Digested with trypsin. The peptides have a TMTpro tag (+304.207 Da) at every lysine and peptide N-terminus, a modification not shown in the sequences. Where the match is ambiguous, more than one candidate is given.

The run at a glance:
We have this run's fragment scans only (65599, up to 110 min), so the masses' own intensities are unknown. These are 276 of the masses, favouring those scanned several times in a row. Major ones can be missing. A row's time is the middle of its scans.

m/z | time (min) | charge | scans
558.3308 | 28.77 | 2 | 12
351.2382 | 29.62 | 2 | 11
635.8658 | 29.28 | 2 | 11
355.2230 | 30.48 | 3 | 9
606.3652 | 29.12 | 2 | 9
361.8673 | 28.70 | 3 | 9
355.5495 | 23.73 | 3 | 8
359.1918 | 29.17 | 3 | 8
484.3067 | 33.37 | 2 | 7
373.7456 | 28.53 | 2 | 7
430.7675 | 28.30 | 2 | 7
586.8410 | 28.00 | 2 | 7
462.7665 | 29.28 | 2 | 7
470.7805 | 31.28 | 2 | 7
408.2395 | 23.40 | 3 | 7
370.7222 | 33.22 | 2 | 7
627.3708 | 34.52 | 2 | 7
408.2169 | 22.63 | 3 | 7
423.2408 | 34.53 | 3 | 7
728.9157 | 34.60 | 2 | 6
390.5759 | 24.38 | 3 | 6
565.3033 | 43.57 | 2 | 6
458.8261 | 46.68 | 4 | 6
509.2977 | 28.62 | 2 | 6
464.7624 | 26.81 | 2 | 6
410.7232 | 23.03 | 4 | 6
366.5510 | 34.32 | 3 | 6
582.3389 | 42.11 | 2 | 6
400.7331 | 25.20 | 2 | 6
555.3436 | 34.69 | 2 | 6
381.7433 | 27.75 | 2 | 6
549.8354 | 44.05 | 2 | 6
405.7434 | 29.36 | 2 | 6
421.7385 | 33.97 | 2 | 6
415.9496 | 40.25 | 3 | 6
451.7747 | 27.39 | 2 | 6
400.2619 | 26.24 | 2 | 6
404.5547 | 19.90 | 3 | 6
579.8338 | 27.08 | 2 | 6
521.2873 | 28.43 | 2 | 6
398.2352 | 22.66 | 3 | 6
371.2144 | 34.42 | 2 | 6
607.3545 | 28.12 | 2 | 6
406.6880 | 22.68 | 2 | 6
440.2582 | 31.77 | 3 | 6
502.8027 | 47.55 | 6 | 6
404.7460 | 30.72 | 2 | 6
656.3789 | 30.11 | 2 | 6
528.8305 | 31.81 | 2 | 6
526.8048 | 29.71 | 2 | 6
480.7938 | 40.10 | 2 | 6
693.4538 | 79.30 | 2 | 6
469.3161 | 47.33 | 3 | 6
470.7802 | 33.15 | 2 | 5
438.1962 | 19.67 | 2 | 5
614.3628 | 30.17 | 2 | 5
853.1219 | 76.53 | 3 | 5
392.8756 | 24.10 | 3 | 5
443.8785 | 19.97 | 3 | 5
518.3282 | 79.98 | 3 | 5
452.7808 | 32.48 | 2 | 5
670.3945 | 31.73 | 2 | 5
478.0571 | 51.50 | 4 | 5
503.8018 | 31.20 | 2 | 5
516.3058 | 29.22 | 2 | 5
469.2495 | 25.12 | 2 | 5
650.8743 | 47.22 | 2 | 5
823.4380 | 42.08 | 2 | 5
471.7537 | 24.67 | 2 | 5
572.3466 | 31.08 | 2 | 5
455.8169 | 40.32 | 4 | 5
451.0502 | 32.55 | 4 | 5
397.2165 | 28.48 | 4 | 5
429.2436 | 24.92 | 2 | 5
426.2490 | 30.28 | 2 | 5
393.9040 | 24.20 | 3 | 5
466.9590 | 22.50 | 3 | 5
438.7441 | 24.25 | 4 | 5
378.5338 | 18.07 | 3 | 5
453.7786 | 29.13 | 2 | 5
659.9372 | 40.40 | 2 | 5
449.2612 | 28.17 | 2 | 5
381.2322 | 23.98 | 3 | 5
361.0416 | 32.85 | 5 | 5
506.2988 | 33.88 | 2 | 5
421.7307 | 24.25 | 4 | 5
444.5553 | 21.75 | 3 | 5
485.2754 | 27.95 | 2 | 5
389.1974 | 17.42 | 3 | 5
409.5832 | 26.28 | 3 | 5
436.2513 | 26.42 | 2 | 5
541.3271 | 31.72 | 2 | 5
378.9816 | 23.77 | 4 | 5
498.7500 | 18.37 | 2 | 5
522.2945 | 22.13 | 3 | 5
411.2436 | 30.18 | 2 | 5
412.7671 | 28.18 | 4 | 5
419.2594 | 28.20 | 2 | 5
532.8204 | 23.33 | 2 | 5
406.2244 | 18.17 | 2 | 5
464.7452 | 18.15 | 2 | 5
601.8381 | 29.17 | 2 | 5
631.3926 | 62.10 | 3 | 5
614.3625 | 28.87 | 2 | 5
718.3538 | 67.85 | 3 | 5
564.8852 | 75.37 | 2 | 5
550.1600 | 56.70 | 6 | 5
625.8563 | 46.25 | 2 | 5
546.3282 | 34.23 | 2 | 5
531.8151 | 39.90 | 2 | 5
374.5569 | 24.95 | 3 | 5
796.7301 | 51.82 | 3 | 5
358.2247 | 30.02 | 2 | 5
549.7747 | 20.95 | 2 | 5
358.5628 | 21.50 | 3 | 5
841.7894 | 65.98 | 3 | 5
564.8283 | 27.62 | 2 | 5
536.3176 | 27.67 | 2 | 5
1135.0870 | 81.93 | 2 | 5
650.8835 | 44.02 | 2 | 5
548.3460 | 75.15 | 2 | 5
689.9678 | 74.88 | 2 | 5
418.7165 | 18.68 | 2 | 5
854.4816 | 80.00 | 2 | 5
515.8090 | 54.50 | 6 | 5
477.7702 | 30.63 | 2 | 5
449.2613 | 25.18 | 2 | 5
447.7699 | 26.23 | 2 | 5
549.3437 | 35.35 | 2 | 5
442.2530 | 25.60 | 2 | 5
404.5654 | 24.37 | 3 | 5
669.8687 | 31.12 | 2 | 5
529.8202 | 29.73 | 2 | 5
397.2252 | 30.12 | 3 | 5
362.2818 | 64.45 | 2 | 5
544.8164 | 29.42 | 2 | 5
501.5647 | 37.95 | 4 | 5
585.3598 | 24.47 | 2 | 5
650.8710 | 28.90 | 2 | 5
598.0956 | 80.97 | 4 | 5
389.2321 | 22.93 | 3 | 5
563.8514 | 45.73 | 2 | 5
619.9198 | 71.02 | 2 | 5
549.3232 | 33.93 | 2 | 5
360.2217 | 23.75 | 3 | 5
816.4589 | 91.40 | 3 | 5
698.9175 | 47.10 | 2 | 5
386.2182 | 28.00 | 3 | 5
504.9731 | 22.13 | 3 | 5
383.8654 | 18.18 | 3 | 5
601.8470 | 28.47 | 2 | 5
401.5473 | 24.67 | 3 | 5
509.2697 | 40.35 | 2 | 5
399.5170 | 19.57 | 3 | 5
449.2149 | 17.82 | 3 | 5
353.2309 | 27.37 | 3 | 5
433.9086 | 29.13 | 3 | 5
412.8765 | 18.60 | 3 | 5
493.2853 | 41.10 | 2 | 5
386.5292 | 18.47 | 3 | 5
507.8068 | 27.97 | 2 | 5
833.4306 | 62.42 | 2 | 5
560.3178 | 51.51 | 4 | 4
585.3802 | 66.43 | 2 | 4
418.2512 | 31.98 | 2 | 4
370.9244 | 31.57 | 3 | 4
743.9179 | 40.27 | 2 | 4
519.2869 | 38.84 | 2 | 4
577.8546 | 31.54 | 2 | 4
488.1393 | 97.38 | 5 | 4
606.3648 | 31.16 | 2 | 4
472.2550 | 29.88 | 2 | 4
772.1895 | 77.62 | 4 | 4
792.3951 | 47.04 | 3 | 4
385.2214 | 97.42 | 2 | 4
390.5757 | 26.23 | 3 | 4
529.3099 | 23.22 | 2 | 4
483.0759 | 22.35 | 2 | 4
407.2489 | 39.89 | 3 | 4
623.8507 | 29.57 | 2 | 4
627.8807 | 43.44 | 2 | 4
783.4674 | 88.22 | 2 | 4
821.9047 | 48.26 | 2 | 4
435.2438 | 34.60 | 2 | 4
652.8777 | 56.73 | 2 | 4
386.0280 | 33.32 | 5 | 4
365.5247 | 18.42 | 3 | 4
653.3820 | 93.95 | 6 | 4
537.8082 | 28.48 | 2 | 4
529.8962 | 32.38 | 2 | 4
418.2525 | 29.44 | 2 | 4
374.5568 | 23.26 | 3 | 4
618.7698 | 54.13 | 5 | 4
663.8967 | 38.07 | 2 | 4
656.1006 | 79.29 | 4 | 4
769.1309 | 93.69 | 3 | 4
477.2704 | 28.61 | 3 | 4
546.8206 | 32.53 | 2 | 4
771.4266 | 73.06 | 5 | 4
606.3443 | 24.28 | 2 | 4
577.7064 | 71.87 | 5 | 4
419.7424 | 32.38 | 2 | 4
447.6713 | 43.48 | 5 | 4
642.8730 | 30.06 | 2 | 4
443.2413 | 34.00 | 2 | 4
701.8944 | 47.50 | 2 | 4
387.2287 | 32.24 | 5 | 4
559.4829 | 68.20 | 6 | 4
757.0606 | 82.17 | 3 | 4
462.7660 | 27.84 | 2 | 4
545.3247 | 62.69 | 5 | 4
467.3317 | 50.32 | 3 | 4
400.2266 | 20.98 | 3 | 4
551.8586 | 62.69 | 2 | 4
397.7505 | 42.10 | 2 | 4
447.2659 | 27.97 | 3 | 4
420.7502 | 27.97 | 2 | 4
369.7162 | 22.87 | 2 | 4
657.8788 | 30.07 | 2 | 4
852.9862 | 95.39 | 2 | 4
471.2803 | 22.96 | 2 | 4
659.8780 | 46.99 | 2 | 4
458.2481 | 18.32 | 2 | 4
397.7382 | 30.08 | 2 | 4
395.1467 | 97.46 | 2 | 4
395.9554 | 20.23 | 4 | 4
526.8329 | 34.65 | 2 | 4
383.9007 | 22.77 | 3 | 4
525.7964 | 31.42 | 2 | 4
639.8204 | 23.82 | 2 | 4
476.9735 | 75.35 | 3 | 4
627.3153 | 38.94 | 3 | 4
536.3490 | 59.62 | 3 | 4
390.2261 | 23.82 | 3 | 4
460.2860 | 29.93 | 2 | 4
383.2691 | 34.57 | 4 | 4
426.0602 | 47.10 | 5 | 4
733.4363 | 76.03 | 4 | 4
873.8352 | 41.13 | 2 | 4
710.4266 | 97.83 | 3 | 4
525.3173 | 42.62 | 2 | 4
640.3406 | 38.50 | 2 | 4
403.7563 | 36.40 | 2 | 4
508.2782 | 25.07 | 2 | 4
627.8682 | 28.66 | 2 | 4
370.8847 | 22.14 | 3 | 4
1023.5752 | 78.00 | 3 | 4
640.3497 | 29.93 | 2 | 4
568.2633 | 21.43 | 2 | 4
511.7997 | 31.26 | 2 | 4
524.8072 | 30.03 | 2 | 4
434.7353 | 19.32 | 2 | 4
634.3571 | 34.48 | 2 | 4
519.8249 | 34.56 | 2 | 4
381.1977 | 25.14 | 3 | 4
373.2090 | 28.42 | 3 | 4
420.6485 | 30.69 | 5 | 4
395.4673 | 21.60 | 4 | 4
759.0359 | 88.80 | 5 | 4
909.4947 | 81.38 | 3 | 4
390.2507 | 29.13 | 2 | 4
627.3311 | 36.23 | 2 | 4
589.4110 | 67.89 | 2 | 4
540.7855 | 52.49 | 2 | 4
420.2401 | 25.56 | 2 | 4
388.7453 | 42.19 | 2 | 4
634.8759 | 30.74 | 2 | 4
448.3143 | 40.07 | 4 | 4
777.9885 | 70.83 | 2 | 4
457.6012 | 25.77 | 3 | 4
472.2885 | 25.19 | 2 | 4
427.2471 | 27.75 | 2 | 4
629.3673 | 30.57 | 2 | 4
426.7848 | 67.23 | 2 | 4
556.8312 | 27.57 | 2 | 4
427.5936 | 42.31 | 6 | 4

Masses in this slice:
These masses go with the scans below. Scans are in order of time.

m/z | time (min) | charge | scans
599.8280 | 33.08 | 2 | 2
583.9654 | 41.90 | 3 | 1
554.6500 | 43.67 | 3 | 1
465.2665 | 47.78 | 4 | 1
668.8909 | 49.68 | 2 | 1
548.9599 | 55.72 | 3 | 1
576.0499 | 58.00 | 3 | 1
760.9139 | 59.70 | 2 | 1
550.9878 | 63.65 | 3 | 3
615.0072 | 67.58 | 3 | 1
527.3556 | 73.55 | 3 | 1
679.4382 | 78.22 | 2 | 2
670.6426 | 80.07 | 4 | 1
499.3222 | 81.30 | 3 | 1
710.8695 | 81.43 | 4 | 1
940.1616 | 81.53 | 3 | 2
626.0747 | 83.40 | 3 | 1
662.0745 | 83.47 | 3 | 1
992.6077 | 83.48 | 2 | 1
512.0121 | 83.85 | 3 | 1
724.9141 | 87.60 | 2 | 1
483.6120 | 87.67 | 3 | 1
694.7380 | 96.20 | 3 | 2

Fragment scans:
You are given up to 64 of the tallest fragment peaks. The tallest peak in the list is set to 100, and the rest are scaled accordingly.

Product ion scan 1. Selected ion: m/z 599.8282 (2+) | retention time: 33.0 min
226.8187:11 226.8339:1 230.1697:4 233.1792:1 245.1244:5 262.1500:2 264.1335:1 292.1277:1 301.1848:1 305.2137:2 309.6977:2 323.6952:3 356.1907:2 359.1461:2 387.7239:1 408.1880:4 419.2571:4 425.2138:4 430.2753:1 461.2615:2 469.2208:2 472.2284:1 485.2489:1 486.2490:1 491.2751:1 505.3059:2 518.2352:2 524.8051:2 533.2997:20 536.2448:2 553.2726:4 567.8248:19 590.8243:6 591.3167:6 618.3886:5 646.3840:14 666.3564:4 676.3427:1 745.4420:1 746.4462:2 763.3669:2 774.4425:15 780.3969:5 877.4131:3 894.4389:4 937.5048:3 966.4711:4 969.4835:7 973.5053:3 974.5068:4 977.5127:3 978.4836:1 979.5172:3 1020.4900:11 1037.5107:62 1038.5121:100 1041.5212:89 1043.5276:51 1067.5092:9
Marked peaks: {"y2 +SR": 262.1500, "y3 +Y": 425.2138, "y4 +Q": 553.2726, "y5 +I": 666.3564, "y6 +N": 780.3969, "b1 +N": 419.2571, "b2 +N": 533.2997, "b3 +I": 646.3840, "b4 +Q": 774.4425, "b5 +Y": 937.5048, "y2-17": 245.1244, "y3-17": 408.1880, "y4-17": 536.2448, "y6-17": 763.3669, "a2": 505.3059, "a3": 618.3886, "a4": 746.4462, "prec-18^2+": 590.8243, "prec-17^2+": 591.3167, "int NIQ": 356.1907, "cleaved tag": 305.2137}
Top hit: NNIQYSR
P(correct): 50%
Alternatives: NNLQYSR (30%)

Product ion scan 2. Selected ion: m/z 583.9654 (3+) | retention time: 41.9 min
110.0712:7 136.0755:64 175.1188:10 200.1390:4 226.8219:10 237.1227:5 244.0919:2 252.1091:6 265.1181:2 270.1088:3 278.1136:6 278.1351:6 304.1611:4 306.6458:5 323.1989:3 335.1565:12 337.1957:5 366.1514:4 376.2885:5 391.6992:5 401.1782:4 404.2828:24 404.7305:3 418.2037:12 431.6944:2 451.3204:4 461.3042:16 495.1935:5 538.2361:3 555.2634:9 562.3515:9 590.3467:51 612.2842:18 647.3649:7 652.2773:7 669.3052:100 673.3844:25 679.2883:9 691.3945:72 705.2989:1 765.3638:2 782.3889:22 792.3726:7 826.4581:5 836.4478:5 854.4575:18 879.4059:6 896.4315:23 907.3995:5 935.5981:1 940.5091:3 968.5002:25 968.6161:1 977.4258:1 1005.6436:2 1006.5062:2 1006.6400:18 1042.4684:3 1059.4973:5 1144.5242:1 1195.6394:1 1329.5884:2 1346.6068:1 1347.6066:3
Marked peaks: {"y1 +R": 175.1188, "y2 +E": 304.1611, "y3 +N": 418.2037, "y4 +H": 555.2634, "y4^2+": 278.1351, "y5 +G": 612.2842, "y5^2+": 306.6458, "y6 +G": 669.3052, "y6^2+": 335.1565, "y7 +I": 782.3889, "y7^2+": 391.6992, "y8 +N": 896.4315, "y9 +Y": 1059.4973, "y12 +GET": 1346.6068, "b1 +V": 404.2828, "b2 +G": 461.3042, "b3 +E": 590.3467, "b4 +T": 691.3945, "b5 +Y": 854.4575, "b6 +N": 968.5002, "y3-17": 401.1782, "y4-17": 538.2361, "y6-17": 652.2773, "y7-17": 765.3638, "y8-17": 879.4059, "y9-17": 1042.4684, "y12-17": 1329.5884, "b4-18": 673.3844, "b5-18": 836.4478, "a1": 376.2885, "a3": 562.3515, "a5": 826.4581, "a6": 940.5091, "int TY-28": 237.1227, "int NE": 244.0919, "int HN": 252.1091, "int TY": 265.1181, "int YN": 278.1136, "int GGHN": 366.1514, "imm(H)": 110.0712, "imm(Y)": 136.0755}
Top hit: VGETYNIGGHNER
P(correct): 99%

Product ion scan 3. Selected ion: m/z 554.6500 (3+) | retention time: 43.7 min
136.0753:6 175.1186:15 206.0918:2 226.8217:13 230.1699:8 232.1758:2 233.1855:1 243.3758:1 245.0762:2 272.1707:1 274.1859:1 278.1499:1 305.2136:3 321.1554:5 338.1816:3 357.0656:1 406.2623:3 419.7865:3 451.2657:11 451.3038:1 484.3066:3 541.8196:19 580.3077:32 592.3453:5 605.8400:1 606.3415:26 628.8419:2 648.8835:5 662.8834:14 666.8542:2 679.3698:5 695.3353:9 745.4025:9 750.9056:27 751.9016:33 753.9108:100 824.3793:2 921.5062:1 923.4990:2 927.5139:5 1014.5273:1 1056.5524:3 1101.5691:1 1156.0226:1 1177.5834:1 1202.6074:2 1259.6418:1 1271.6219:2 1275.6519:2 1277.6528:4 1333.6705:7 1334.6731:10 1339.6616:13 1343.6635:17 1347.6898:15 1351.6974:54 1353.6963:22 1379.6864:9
Marked peaks: {"y1 +R": 175.1186, "y2 +Y": 338.1816, "y3 +L": 451.2657, "y4 +E": 580.3077, "y5 +D": 695.3353, "y6 +E": 824.3793, "y7^2+ +K": 628.8419, "b1 +T": 406.2623, "b2^2+ +K": 419.7865, "b3^2+ +E": 484.3066, "b4^2+ +D": 541.8196, "b5^2+ +E": 606.3415, "b6^2+ +L": 662.8834, "y2-17": 321.1554, "imm(Y)": 136.0753, "cleaved tag": 305.2136}
Top hit: TKEDELYR
P(correct): 99%

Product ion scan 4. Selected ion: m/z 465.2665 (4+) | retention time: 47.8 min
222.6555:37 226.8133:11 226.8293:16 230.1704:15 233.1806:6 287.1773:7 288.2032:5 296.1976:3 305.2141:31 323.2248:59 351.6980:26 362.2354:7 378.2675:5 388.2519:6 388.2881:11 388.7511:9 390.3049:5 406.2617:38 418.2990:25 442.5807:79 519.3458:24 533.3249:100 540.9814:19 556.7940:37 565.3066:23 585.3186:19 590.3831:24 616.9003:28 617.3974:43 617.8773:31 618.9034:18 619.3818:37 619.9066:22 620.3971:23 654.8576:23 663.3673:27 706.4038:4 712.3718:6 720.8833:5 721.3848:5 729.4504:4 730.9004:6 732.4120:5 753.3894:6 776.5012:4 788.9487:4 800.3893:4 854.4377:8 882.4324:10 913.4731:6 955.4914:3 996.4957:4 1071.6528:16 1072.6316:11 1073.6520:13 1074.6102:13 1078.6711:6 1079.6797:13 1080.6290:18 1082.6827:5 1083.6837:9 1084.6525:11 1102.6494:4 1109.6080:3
Marked peaks: {"y3^2+ +IRR": 222.6555, "y4^2+ +E": 287.1773, "y5^2+ +E": 351.6980, "y9^2+": 565.3066, "y11^2+ +PV": 663.3673, "y11^3+": 442.5807, "y12^2+ +D": 720.8833, "b1 +L": 418.2990, "b2 +D": 533.3249, "b4 +PV": 729.4504, "y6-17": 800.3893, "y9-17^2+": 556.7940, "y11-17^2+": 654.8576, "y12-17^2+": 712.3718, "a1": 390.3049, "int PVV": 296.1976, "cleaved tag": 305.2141, "y12^2+ isotope": 721.3848}
Top hit: LDPVVGRDEEIRR
P(correct): 70%

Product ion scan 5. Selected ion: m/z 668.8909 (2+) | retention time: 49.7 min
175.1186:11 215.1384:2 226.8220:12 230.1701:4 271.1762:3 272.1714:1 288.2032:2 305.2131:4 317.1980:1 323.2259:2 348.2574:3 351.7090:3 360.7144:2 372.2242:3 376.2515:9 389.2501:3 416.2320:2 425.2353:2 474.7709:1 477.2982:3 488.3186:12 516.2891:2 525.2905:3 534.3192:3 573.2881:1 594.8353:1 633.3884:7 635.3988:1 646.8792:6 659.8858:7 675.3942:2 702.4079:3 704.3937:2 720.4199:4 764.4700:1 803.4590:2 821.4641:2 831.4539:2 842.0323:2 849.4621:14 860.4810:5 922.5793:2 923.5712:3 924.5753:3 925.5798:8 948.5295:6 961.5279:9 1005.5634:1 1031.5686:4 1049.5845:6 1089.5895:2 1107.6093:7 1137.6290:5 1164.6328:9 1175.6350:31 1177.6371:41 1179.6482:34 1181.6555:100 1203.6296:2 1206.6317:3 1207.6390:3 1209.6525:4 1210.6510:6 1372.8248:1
Marked peaks: {"y1 +R": 175.1186, "y2 +I": 288.2032, "y3 +T": 389.2501, "y4 +V": 488.3186, "y6 +SE": 704.3937, "y7 +V": 803.4590, "y8 +G": 860.4810, "y9 +T": 961.5279, "b1 +A": 376.2515, "b2 +T": 477.2982, "b3 +G": 534.3192, "b4 +V": 633.3884, "b5 +S": 720.4199, "b6 +E": 849.4621, "b7 +V": 948.5295, "b8 +T": 1049.5845, "y2-17": 271.1762, "y3-17": 372.2242, "b5-18": 702.4079, "b6-18": 831.4539, "b8-18": 1031.5686, "a1": 348.2574, "a6": 821.4641, "prec-18^2+": 659.8858, "cleaved tag": 305.2131}
Top hit: ATGVSEVTIR
P(correct): 99%

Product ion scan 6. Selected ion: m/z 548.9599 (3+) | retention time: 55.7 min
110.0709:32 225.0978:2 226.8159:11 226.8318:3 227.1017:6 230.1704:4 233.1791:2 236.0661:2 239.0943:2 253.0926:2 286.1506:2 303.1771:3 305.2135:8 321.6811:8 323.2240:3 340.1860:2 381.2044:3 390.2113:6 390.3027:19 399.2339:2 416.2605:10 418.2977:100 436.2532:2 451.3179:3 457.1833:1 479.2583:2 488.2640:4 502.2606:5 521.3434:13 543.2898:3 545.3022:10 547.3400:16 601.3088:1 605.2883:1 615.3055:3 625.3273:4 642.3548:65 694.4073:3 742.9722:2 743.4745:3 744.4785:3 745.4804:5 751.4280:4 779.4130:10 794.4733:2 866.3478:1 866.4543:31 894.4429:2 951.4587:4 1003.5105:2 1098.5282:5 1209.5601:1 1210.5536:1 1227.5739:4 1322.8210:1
Marked peaks: {"y2 +QR": 303.1771, "y3 +I": 416.2605, "y4 +E": 545.3022, "y5 +P": 642.3548, "y5^2+": 321.6811, "y6 +H": 779.4130, "y6^2+": 390.2113, "y7 +D": 894.4429, "y8 +G": 951.4587, "y9 +F": 1098.5282, "y10 +E": 1227.5739, "b1 +L": 418.2977, "b2 +E": 547.3400, "b3 +F": 694.4073, "b4 +G": 751.4280, "b5 +D": 866.4543, "b6 +H": 1003.5105, "b6^2+": 502.2606, "b8^2+ +PE": 615.3055, "y2-17": 286.1506, "y3-17": 399.2339, "y5-17": 625.3273, "y6-18^2+": 381.2044, "y10-18": 1209.5601, "y10-17": 1210.5536, "y10-18^2+": 605.2883, "a1": 390.3027, "int DH-28": 225.0978, "int PE": 227.1017, "int DH": 253.0926, "int PEI": 340.1860, "int FGDH": 457.1833, "imm(H)": 110.0709, "cleaved tag": 305.2135}
Top hit: LEFGDHPEIQR
P(correct): 99%

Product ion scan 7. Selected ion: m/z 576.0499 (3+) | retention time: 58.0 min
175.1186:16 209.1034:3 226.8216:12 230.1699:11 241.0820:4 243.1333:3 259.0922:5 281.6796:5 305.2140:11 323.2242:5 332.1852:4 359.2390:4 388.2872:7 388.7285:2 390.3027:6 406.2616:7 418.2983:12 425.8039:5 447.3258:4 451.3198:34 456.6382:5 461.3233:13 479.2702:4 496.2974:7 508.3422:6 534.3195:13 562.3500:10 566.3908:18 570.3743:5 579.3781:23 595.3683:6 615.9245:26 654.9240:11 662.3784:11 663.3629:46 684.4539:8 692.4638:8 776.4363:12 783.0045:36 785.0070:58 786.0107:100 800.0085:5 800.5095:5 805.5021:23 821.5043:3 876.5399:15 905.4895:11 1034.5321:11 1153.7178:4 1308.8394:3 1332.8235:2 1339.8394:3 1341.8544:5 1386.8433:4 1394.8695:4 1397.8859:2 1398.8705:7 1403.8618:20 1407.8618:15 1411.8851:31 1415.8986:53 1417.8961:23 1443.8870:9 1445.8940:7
Marked peaks: {"y1 +R": 175.1186, "y3 +AL": 359.2390, "y4 +H": 496.2974, "y5 +V": 595.3683, "y7 +PI": 805.5021, "y8 +A": 876.5399, "y9 +K": 1308.8394, "y9^2+": 654.9240, "b1 +I": 418.2983, "b2^2+ +K": 425.8039, "b3^2+ +A": 461.3233, "b5^2+ +PI": 566.3908, "b6^2+ +V": 615.9245, "b7^2+ +H": 684.4539, "y4-17": 479.2702, "a1": 390.3027, "prec-17^3+": 570.3743, "cleaved tag": 305.2140}
Top hit: IKAPIVHALR
P(correct): 99%

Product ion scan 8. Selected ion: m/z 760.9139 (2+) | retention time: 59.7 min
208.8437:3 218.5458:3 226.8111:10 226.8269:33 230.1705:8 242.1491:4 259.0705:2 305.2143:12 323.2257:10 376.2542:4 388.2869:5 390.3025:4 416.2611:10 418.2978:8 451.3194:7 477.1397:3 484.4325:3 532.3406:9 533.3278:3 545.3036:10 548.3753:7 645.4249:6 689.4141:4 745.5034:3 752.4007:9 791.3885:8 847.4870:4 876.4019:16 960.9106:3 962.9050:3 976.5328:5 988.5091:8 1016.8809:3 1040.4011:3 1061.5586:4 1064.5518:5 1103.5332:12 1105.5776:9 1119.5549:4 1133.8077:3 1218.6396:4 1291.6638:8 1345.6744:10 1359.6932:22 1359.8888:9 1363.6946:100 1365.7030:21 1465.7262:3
Marked peaks: {"y3 +LQR": 416.2611, "y4 +E": 545.3036, "y7 +N(+0.98)SE": 876.4019, "y9 +NL": 1103.5332, "b1 +L": 418.2978, "b2 +N": 532.3406, "b3 +L": 645.4249, "b5 +N(+0.98)S": 847.4870, "b6 +E": 976.5328, "b7 +E": 1105.5776, "a1": 390.3025, "prec-17^2+": 752.4007, "cleaved tag": 305.2143}
Top hit: LNLN(+0.98)SEELQR
P(correct): 85%

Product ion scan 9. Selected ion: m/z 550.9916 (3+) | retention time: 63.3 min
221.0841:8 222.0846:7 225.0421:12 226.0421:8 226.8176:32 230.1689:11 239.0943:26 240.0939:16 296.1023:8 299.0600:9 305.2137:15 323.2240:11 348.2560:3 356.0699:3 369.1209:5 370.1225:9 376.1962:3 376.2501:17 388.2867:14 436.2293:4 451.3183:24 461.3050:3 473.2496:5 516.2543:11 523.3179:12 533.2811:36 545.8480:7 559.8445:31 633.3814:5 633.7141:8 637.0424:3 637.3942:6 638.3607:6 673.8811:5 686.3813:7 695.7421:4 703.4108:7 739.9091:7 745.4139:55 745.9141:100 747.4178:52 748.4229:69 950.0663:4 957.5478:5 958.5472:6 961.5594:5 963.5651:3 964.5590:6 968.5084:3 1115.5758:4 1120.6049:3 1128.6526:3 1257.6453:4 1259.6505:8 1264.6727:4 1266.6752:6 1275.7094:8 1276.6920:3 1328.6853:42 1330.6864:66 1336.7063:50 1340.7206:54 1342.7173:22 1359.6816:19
Marked peaks: {"y4": 436.2293, "y5 +P": 533.2811, "y7 +YK": 1128.6526, "y8 +F": 1275.7094, "y8^2+": 638.3607, "b1 +A": 376.2501, "b2 +F": 523.3179, "b3 +Y": 686.3813, "b4^2+ +K": 559.8445, "y5-17": 516.2543, "a1": 348.2560, "cleaved tag": 305.2137}
Top hit: AFYKPFGGR
P(correct): 75%

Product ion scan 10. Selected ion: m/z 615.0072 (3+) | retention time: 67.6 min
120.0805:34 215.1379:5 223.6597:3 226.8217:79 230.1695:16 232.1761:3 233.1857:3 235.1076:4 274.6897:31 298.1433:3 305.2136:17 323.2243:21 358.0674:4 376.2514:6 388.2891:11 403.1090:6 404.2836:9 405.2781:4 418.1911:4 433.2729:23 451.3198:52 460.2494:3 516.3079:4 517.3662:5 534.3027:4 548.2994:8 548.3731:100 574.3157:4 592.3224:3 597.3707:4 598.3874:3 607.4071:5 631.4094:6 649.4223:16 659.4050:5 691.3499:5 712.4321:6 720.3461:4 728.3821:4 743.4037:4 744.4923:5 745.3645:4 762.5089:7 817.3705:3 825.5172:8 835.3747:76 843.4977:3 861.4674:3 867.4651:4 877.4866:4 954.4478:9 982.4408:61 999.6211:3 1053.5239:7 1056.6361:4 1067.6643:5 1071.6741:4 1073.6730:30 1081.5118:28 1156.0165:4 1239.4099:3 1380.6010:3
Marked peaks: {"y1 +K": 451.3198, "y2 +P": 548.3731, "y2^2+": 274.6897, "y3 +T": 649.4223, "y4 +L": 762.5089, "b1 +Q": 433.2729, "b2 +N(+0.98)": 548.2994, "b4 +GD": 720.3461, "b5 +D": 835.3747, "b6 +F": 982.4408, "b7 +V": 1081.5118, "y3-18": 631.4094, "y4-18": 744.4923, "b5-18": 817.3705, "a1": 405.2781, "a6": 954.4478, "a7": 1053.5239, "int LT": 215.1379, "int N(+0.98)GDD": 403.1090, "imm(F)": 120.0805, "cleaved tag": 305.2136}
Top hit: QN(+0.98)GDDFVLTPK
P(correct): 99%

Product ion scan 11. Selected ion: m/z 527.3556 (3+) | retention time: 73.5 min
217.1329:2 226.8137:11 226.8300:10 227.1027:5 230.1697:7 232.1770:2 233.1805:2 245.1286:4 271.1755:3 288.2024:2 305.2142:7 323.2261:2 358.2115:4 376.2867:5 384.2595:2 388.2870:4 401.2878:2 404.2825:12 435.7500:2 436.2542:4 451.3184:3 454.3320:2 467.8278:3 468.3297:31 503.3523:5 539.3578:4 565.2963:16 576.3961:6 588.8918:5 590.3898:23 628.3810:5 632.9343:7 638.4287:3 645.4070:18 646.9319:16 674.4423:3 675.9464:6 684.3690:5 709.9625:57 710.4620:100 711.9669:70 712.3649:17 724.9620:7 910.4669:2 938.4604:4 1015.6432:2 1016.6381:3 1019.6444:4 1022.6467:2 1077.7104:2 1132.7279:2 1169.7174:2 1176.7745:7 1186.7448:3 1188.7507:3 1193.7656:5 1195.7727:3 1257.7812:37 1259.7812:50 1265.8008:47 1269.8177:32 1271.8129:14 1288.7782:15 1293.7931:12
Marked peaks: {"y2 +LR": 288.2024, "y3 +L": 401.2878, "y5 +PF": 645.4070, "y6 +K": 1077.7104, "y6^2+": 539.3578, "y7 +V": 1176.7745, "y7^2+": 588.8918, "b1 +V": 404.2825, "b2 +V": 503.3523, "b3^2+ +K": 468.3297, "b5^2+ +PF": 590.3898, "b6^2+ +L": 646.9319, "y2-17": 271.1755, "y3-17": 384.2595, "y5-17": 628.3810, "a1": 376.2867, "cleaved tag": 305.2142}
Top hit: VVKPFLLR
P(correct): 99%

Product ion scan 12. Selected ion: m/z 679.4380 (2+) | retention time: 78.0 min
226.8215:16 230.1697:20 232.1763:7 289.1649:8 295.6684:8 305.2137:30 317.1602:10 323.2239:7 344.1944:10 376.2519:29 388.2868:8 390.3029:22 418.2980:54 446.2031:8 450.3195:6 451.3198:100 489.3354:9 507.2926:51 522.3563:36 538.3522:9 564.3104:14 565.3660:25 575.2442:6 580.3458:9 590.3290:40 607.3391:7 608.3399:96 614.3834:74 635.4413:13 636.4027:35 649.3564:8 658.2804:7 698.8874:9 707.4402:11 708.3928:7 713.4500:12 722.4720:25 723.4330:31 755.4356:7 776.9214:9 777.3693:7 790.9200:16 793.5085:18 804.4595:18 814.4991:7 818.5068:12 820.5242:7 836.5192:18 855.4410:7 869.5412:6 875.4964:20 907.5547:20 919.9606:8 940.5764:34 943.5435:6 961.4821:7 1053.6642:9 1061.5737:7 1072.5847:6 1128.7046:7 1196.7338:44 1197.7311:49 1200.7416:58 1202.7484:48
Marked peaks: {"y1 +K": 451.3198, "y2 +A": 522.3563, "y3 +I": 635.4413, "y4 +S": 722.4720, "y5 +A": 793.5085, "y6 +F": 940.5764, "b1 +L": 418.2980, "b2 +F": 565.3660, "b3 +A": 636.4027, "b4 +S": 723.4330, "b5 +I": 836.5192, "b6 +A": 907.5547, "b5-18": 818.5068, "a1": 390.3029, "cleaved tag": 305.2137}
Top hit: LFASIAK
P(correct): 90%

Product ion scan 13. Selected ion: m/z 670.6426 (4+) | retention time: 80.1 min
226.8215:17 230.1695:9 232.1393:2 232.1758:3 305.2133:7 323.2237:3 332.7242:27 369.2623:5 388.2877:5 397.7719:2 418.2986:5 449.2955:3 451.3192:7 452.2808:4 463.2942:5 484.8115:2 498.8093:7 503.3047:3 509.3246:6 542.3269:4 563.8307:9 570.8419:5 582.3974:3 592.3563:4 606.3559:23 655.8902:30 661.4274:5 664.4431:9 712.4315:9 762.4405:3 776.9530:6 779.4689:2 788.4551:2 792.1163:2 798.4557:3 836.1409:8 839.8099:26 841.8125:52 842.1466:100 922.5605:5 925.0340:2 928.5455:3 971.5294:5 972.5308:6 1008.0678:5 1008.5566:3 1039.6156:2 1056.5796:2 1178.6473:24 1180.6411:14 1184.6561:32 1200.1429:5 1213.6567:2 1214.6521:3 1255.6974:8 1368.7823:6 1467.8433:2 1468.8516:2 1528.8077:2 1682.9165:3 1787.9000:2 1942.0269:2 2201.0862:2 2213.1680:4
Marked peaks: {"y2 +GR": 232.1393, "y3 +K": 664.4431, "y3^2+": 332.7242, "y4 +D": 779.4689, "y6 +FL": 1039.6156, "y7^2+ +S": 563.8307, "y8 +E": 1255.6974, "y9 +I": 1368.7823, "y10 +V": 1467.8433, "y12^2+ +GA": 798.4557, "y13 +S": 1682.9165, "y16 +GMA": 1942.0269, "y16^2+": 971.5294, "b1^2+ +K": 369.2623, "b2^2+ +G": 397.7719, "b3^2+ +M": 463.2942, "b4^2+ +A": 498.8093, "b5^2+ +S": 542.3269, "b6^2+ +G": 570.8419, "b7^2+ +A": 606.3559, "b8^2+ +V": 655.8902, "b9^2+ +I": 712.4315, "b10^2+ +E": 776.9530, "b14^2+": 1008.0678, "y4-17": 762.4405, "cleaved tag": 305.2133, "y10 isotope": 1468.8516}
Top hit: KGMASGAVIESFLDKGR selected as M+1
P(correct): 99%

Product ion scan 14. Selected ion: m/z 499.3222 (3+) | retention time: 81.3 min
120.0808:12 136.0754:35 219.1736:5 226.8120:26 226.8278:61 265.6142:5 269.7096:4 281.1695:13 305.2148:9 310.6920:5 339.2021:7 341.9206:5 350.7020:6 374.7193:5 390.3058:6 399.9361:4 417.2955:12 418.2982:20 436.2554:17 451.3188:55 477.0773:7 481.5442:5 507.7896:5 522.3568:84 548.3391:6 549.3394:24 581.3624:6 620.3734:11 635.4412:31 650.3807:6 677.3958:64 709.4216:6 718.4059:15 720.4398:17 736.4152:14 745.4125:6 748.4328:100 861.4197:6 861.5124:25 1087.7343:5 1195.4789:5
Marked peaks: {"y1 +K": 451.3188, "y2 +A": 522.3568, "y3 +L": 635.4412, "b1 +M": 436.2554, "b2 +L": 549.3394, "b3 +A": 620.3734, "b4 +G": 677.3958, "b5 +A": 748.4328, "b6 +I": 861.5124, "a5": 720.4398, "cleaved tag": 305.2148}
Top hit: MLAGAILAK
P(correct): 99%

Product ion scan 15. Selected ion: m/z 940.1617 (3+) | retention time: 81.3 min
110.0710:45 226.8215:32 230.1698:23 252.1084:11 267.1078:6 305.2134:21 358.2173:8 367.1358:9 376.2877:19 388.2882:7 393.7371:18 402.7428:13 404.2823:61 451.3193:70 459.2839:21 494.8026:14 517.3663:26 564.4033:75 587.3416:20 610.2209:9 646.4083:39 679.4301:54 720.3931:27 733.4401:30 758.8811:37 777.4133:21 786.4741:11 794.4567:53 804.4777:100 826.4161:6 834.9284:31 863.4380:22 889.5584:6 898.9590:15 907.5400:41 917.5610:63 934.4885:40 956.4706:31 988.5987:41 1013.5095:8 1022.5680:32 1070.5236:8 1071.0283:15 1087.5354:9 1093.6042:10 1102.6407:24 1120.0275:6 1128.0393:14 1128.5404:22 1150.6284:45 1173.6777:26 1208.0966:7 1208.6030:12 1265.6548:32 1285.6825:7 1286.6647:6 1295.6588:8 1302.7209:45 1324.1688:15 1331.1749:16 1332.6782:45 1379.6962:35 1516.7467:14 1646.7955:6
Marked peaks: {"y1 +K": 451.3193, "y2 +L": 564.4033, "y3 +D": 679.4301, "y4 +D": 794.4567, "y5 +I": 907.5400, "y6 +D": 1022.5680, "y7 +A": 1093.6042, "y8 +G": 1150.6284, "y9 +D": 1265.6548, "y10 +N": 1379.6962, "y11 +H": 1516.7467, "y11^2+": 758.8811, "y20^2+": 1208.0966, "b1 +V": 404.2823, "b2 +L": 517.3663, "b3 +E": 646.4083, "b4 +S": 733.4401, "b5 +A": 804.4777, "b6 +I": 917.5610, "b7 +A": 988.5987, "b8 +N": 1102.6407, "b9 +A": 1173.6777, "b10 +E": 1302.7209, "b11^2+ +H": 720.3931, "b12^2+ +N": 777.4133, "b13^2+ +D": 834.9284, "b14^2+ +G": 863.4380, "b15^2+ +A": 898.9590, "b16^2+ +D": 956.4706, "b18^2+ +ID": 1070.5236, "b19^2+ +D": 1128.0393, "b5-18": 786.4741, "b10-17": 1285.6825, "b13-17^2+": 826.4161, "a1": 376.2877, "prec-17^3+": 934.4885, "int HN": 252.1084, "int EH": 267.1078, "int HND": 367.1358, "imm(H)": 110.0710, "cleaved tag": 305.2134, "b18^2+ isotope": 1071.0283, "b19^2+ isotope": 1128.5404, "y20^2+ isotope": 1208.6030}
Top hit: VLESAIANAEHNDGADIDDLK
P(correct): 99%

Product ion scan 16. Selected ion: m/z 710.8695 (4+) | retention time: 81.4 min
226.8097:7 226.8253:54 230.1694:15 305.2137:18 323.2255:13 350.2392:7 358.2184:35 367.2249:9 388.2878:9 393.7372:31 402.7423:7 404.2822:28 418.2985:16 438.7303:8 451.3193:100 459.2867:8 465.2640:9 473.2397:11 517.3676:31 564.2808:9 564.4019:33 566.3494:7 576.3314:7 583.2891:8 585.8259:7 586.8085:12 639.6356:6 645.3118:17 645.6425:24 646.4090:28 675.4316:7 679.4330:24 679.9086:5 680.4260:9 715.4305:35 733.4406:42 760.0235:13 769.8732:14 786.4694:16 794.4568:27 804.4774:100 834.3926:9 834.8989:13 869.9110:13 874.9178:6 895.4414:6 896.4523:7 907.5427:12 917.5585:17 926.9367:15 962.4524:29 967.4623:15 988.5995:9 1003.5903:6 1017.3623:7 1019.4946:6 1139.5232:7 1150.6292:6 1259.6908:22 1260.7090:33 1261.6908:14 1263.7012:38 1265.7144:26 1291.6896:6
Relative to scan 15, this peptide measures about 21.99 Da heavier. Recurring here: that scan's b5, b6, b7, y1, y2, y3, y4 and y5. Moved by the same mass, divided by the ion's charge: scan 15's b16^2+ to 967.4623, y11^2+ to 769.8732.
Marked peaks: {"y1 +K": 451.3193, "y2 +L": 564.4019, "y3 +D": 679.4330, "y4 +D": 794.4568, "y5 +I": 907.5427, "y8^2+ +GAD(+21.98)": 586.8085, "y11^2+ +HND": 769.8732, "y12^2+ +E": 834.3926, "y13^2+ +A": 869.9110, "y14^2+ +N": 926.9367, "y15^2+ +A": 962.4524, "b1 +V": 404.2822, "b2 +L": 517.3676, "b3 +E": 646.4090, "b4 +S": 733.4406, "b5 +A": 804.4774, "b6 +I": 917.5585, "b7 +A": 988.5995, "b16^2+": 967.4623, "b4-18": 715.4305, "b5-18": 786.4694, "cleaved tag": 305.2137, "y12^2+ isotope": 834.8989}
Top hit: VLESAIANAEHNDGADIDDLK + a sodium ion in place of a proton (+21.982 Da) (site open)
P(correct): 90%

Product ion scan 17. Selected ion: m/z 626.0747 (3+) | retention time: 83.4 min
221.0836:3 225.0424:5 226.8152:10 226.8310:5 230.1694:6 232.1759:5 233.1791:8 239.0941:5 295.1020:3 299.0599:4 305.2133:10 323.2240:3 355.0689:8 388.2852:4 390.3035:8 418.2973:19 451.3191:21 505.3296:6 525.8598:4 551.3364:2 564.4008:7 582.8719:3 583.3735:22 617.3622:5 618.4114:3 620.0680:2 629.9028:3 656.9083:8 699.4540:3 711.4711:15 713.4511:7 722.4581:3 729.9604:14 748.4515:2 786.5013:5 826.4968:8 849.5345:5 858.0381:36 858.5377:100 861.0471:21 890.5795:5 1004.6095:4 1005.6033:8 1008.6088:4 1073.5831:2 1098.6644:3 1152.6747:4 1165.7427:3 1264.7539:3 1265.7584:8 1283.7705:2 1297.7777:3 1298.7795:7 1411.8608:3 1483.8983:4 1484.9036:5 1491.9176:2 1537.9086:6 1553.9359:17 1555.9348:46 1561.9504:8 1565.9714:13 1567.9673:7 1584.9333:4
Marked peaks: {"y1 +K": 451.3191, "y2 +I": 564.4008, "y3 +F": 711.4711, "y4 +D": 826.4968, "y5^2+ +K": 629.9028, "y7^2+ +SL": 729.9604, "b1 +I": 418.2973, "b2 +S": 505.3296, "b3 +L": 618.4114, "b4^2+ +K": 525.8598, "b5 +D": 1165.7427, "b5^2+": 583.3735, "b6^2+ +F": 656.9083, "b7^2+ +I": 713.4511, "a1": 390.3035, "prec-18^3+": 620.0680, "int SLKD": 748.4515, "cleaved tag": 305.2133}
Top hit: ISLKDFIK
P(correct): 99%

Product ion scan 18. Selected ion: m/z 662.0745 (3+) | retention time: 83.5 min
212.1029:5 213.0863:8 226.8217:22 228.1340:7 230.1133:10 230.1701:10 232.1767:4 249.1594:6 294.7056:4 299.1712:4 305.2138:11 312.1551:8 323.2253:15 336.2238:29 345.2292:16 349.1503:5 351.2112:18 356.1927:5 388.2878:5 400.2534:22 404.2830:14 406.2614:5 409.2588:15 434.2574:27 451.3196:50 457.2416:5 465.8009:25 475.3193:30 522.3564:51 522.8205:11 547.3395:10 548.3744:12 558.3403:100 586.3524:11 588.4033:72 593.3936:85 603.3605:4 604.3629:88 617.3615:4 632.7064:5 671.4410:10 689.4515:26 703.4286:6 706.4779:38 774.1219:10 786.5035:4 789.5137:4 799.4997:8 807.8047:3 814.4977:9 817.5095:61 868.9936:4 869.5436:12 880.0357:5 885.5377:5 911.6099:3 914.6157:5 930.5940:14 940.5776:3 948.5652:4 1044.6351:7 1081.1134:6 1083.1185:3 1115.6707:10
Marked peaks: {"y1 +K": 451.3196, "y2 +A": 522.3564, "y3 +A": 593.3936, "y4 +I": 706.4779, "y5 +Y": 869.5436, "y6 +A": 940.5776, "b1 +V": 404.2830, "b2 +A": 475.3193, "b3 +I": 588.4033, "b4 +T": 689.4515, "b5 +Q": 817.5095, "b6 +L": 930.5940, "b7 +N": 1044.6351, "b8 +A": 1115.6707, "y4-17^2+": 345.2292, "b4-18": 671.4410, "b5-18": 799.4997, "a5": 789.5137, "int TQ-18": 212.1029, "int LN": 228.1340, "int TQ": 230.1133, "int LNA": 299.1712, "int NAY": 349.1503, "int QLN": 356.1927, "int TQLN": 457.2416, "cleaved tag": 305.2138}
Top hit: VAITQLNAYIAAK
P(correct): 99%

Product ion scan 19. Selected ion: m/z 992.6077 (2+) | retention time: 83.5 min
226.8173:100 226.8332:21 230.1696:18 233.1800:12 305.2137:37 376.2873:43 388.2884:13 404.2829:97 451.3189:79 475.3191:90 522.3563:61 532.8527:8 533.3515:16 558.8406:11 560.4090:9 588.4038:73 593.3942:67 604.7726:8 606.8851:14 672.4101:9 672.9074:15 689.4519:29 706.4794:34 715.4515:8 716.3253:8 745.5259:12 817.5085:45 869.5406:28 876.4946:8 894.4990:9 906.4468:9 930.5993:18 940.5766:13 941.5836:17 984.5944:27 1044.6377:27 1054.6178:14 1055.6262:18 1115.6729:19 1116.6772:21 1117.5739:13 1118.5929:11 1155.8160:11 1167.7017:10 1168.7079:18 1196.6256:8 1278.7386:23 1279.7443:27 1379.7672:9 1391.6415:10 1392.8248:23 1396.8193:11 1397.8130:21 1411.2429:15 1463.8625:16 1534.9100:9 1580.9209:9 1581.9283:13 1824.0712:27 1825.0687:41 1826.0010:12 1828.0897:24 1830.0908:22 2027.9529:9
Same neutral mass as scan 18, at another charge and at about the same time. Recurring here: that scan's b7, b8, y1, y2, y3, y4, y5 and y6.
Marked peaks: {"y1 +K": 451.3189, "y2 +A": 522.3563, "y3 +A": 593.3942, "y4 +I": 706.4794, "y5 +Y": 869.5406, "y6 +A": 940.5766, "y7 +N": 1054.6178, "y8 +L": 1167.7017, "y10 +TQ": 1396.8193, "y12 +AI": 1580.9209, "b1 +V": 404.2829, "b2 +A": 475.3191, "b3 +I": 588.4038, "b4 +T": 689.4519, "b5 +Q": 817.5085, "b6 +L": 930.5993, "b7 +N": 1044.6377, "b8 +A": 1115.6729, "b9 +Y": 1278.7386, "a1": 376.2873, "a3": 560.4090, "cleaved tag": 305.2137, "y7 isotope": 1055.6262, "b8 isotope": 1116.6772, "b9 isotope": 1279.7443, "y12 isotope": 1581.9283}
Top hit: VAITQLNAYIAAK
P(correct): 99%

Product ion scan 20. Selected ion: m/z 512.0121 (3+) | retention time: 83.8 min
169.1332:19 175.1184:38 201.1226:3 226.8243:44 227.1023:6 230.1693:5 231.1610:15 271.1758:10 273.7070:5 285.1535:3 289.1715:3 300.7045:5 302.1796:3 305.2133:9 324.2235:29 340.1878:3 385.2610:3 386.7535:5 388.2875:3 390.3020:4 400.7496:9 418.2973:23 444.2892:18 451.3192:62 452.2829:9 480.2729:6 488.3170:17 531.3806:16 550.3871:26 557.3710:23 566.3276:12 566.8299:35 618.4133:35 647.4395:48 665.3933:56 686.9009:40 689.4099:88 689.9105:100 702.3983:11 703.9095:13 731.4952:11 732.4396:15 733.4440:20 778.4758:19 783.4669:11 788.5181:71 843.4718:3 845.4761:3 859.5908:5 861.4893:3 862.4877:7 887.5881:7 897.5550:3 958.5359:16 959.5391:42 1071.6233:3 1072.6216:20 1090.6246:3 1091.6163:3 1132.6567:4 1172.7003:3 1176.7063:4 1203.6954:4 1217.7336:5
Marked peaks: {"y1 +K": 451.3192, "y2 +V": 550.3871, "y3 +P": 647.4395, "y3^2+": 324.2235, "b1 +L": 418.2973, "b2 +I": 531.3806, "b3 +S": 618.4133, "b4 +L": 731.4952, "b5 +G": 788.5181, "b6 +V": 887.5881, "a1": 390.3020, "a6": 859.5908, "cleaved tag": 305.2133}
Top hit: LISLGVPVK
P(correct): 99%
Probable second peptide in the scan: RLPELMSLLR (3+), giving y1 175.1184, y4 488.3170, y6 732.4396, y7 861.4893, y8 958.5359, y9 1071.6233

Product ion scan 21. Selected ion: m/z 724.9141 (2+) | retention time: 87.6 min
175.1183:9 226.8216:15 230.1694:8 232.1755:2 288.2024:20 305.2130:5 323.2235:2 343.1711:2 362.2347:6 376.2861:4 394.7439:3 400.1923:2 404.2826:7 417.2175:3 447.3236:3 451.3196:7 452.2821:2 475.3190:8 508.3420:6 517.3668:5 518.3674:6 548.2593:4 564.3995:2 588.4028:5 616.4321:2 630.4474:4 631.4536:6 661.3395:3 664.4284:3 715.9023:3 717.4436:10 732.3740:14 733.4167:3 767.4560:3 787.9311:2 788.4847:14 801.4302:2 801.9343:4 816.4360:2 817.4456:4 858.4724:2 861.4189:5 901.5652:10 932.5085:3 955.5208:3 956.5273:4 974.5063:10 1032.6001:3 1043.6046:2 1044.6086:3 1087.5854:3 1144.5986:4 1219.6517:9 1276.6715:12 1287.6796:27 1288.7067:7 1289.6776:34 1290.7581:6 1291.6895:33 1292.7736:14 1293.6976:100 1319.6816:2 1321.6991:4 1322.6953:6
Marked peaks: {"y1 +R": 175.1183, "y4 +GNA": 417.2175, "y5 +M": 548.2593, "y6 +L": 661.3395, "y7 +A": 732.3740, "y8 +E": 861.4189, "y9 +L": 974.5063, "y10 +I": 1087.5854, "b1 +G": 362.2347, "b2 +I": 475.3190, "b3 +L": 588.4028, "b4 +E": 717.4436, "b5 +A": 788.4847, "b6 +L": 901.5652, "b7 +M": 1032.6001, "y3-17": 343.1711, "y4-17": 400.1923, "a2": 447.3236, "prec-18^2+": 715.9023, "cleaved tag": 305.2130}
Top hit: GILEALMGNAR
P(correct): 99%

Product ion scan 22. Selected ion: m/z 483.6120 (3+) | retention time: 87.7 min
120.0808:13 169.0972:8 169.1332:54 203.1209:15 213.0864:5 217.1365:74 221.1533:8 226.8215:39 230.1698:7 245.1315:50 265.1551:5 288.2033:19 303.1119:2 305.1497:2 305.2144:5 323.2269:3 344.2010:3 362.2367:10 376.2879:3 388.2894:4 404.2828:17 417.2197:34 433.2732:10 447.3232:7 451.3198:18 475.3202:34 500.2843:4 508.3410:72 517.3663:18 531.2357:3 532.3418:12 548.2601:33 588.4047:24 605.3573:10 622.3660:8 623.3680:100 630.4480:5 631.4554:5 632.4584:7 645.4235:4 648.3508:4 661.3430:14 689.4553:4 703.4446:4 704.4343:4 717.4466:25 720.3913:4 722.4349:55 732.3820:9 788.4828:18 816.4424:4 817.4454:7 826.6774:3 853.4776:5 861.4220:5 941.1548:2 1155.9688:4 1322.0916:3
Same neutral mass as scan 21, in a different charge state and at about the same time. Shared peaks include that scan's b3, b4, b5, y4, y5, y6, y7 and y8.
Marked peaks: {"y4": 417.2197, "y5 +M": 548.2601, "y6 +L": 661.3430, "y7 +A": 732.3820, "y8 +E": 861.4220, "b1 +G": 362.2367, "b2 +I": 475.3202, "b3 +L": 588.4047, "b4 +E": 717.4466, "b5 +A": 788.4828, "y5-17": 531.2357, "a2": 447.3232, "a4": 689.4553, "int MGN": 303.1119, "cleaved tag": 305.2144}
Top hit: GILEALMGNAR
P(correct): 99%

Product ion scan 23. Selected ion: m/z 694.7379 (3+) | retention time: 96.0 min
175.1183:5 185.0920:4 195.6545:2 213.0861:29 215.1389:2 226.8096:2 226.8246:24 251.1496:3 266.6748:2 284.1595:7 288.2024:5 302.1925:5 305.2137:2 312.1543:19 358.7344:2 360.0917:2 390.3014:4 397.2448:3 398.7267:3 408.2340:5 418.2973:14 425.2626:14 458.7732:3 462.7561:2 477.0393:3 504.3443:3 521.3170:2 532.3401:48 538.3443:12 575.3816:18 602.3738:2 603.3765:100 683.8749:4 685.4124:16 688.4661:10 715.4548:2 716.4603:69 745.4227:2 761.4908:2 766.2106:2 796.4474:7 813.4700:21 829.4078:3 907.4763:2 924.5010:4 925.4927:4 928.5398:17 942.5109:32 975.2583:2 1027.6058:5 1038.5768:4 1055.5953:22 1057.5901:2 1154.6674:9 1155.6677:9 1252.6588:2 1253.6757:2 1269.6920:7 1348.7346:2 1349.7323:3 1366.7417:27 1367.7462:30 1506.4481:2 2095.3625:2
Marked peaks: {"y1 +R": 175.1183, "y2 +L": 288.2024, "y3 +H": 425.2626, "y4 +I": 538.3443, "y5 +F": 685.4124, "y6 +Q": 813.4700, "y7 +E": 942.5109, "y8 +L": 1055.5953, "y9 +V": 1154.6674, "y10 +D": 1269.6920, "y11 +P": 1366.7417, "y11^2+": 683.8749, "b1 +L": 418.2973, "b2 +N": 532.3401, "b3 +A": 603.3765, "b4 +L": 716.4603, "b6 +PD": 928.5398, "b7 +V": 1027.6058, "y3-17": 408.2340, "y4-17": 521.3170, "y6-17": 796.4474, "y6-17^2+": 398.7267, "y7-18": 924.5010, "y7-17": 925.4927, "y7-18^2+": 462.7561, "y8-17": 1038.5768, "y10-17": 1252.6588, "y11-18": 1348.7346, "a1": 390.3014, "a2": 504.3443, "a3": 575.3816, "a4": 688.4661, "int PD-28": 185.0920, "int PD": 213.0861, "int IH": 251.1496, "int PDV": 312.1543, "cleaved tag": 305.2137, "y9 isotope": 1155.6677, "y11-18 isotope": 1349.7323, "y11 isotope": 1367.7462}
Top hit: LNALPDVLEQFIHLR
P(correct): 99%

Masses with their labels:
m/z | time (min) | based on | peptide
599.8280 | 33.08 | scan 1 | NNIQYSR (I or L uncertain)
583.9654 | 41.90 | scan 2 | VGETYNIGGHNER
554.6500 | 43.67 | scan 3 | TKEDELYR
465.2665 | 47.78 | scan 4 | LDPVVGRDEEIRR (uncertain)
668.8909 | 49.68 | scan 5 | ATGVSEVTIR
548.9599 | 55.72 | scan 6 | LEFGDHPEIQR
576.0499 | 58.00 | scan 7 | IKAPIVHALR
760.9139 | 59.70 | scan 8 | LNLN(+0.98)SEELQR
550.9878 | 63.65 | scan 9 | AFYKPFGGR (uncertain)
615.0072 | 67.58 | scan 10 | QN(+0.98)GDDFVLTPK
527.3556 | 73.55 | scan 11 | VVKPFLLR
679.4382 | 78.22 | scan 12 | LFASIAK
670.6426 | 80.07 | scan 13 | KGMASGAVIESFLDKGR selected as M+1
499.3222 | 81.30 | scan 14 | MLAGAILAK
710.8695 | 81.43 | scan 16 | VLESAIANAEHNDGADIDDLK and a sodium ion in place of a proton (+21.982 Da), position not fixed by the fragments
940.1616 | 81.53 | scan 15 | VLESAIANAEHNDGADIDDLK
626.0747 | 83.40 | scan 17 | ISLKDFIK
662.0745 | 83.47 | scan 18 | VAITQLNAYIAAK
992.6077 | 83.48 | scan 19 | VAITQLNAYIAAK
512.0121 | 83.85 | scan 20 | LISLGVPVK
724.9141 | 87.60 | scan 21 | GILEALMGNAR
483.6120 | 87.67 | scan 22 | GILEALMGNAR
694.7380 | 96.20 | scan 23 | LNALPDVLEQFIHLR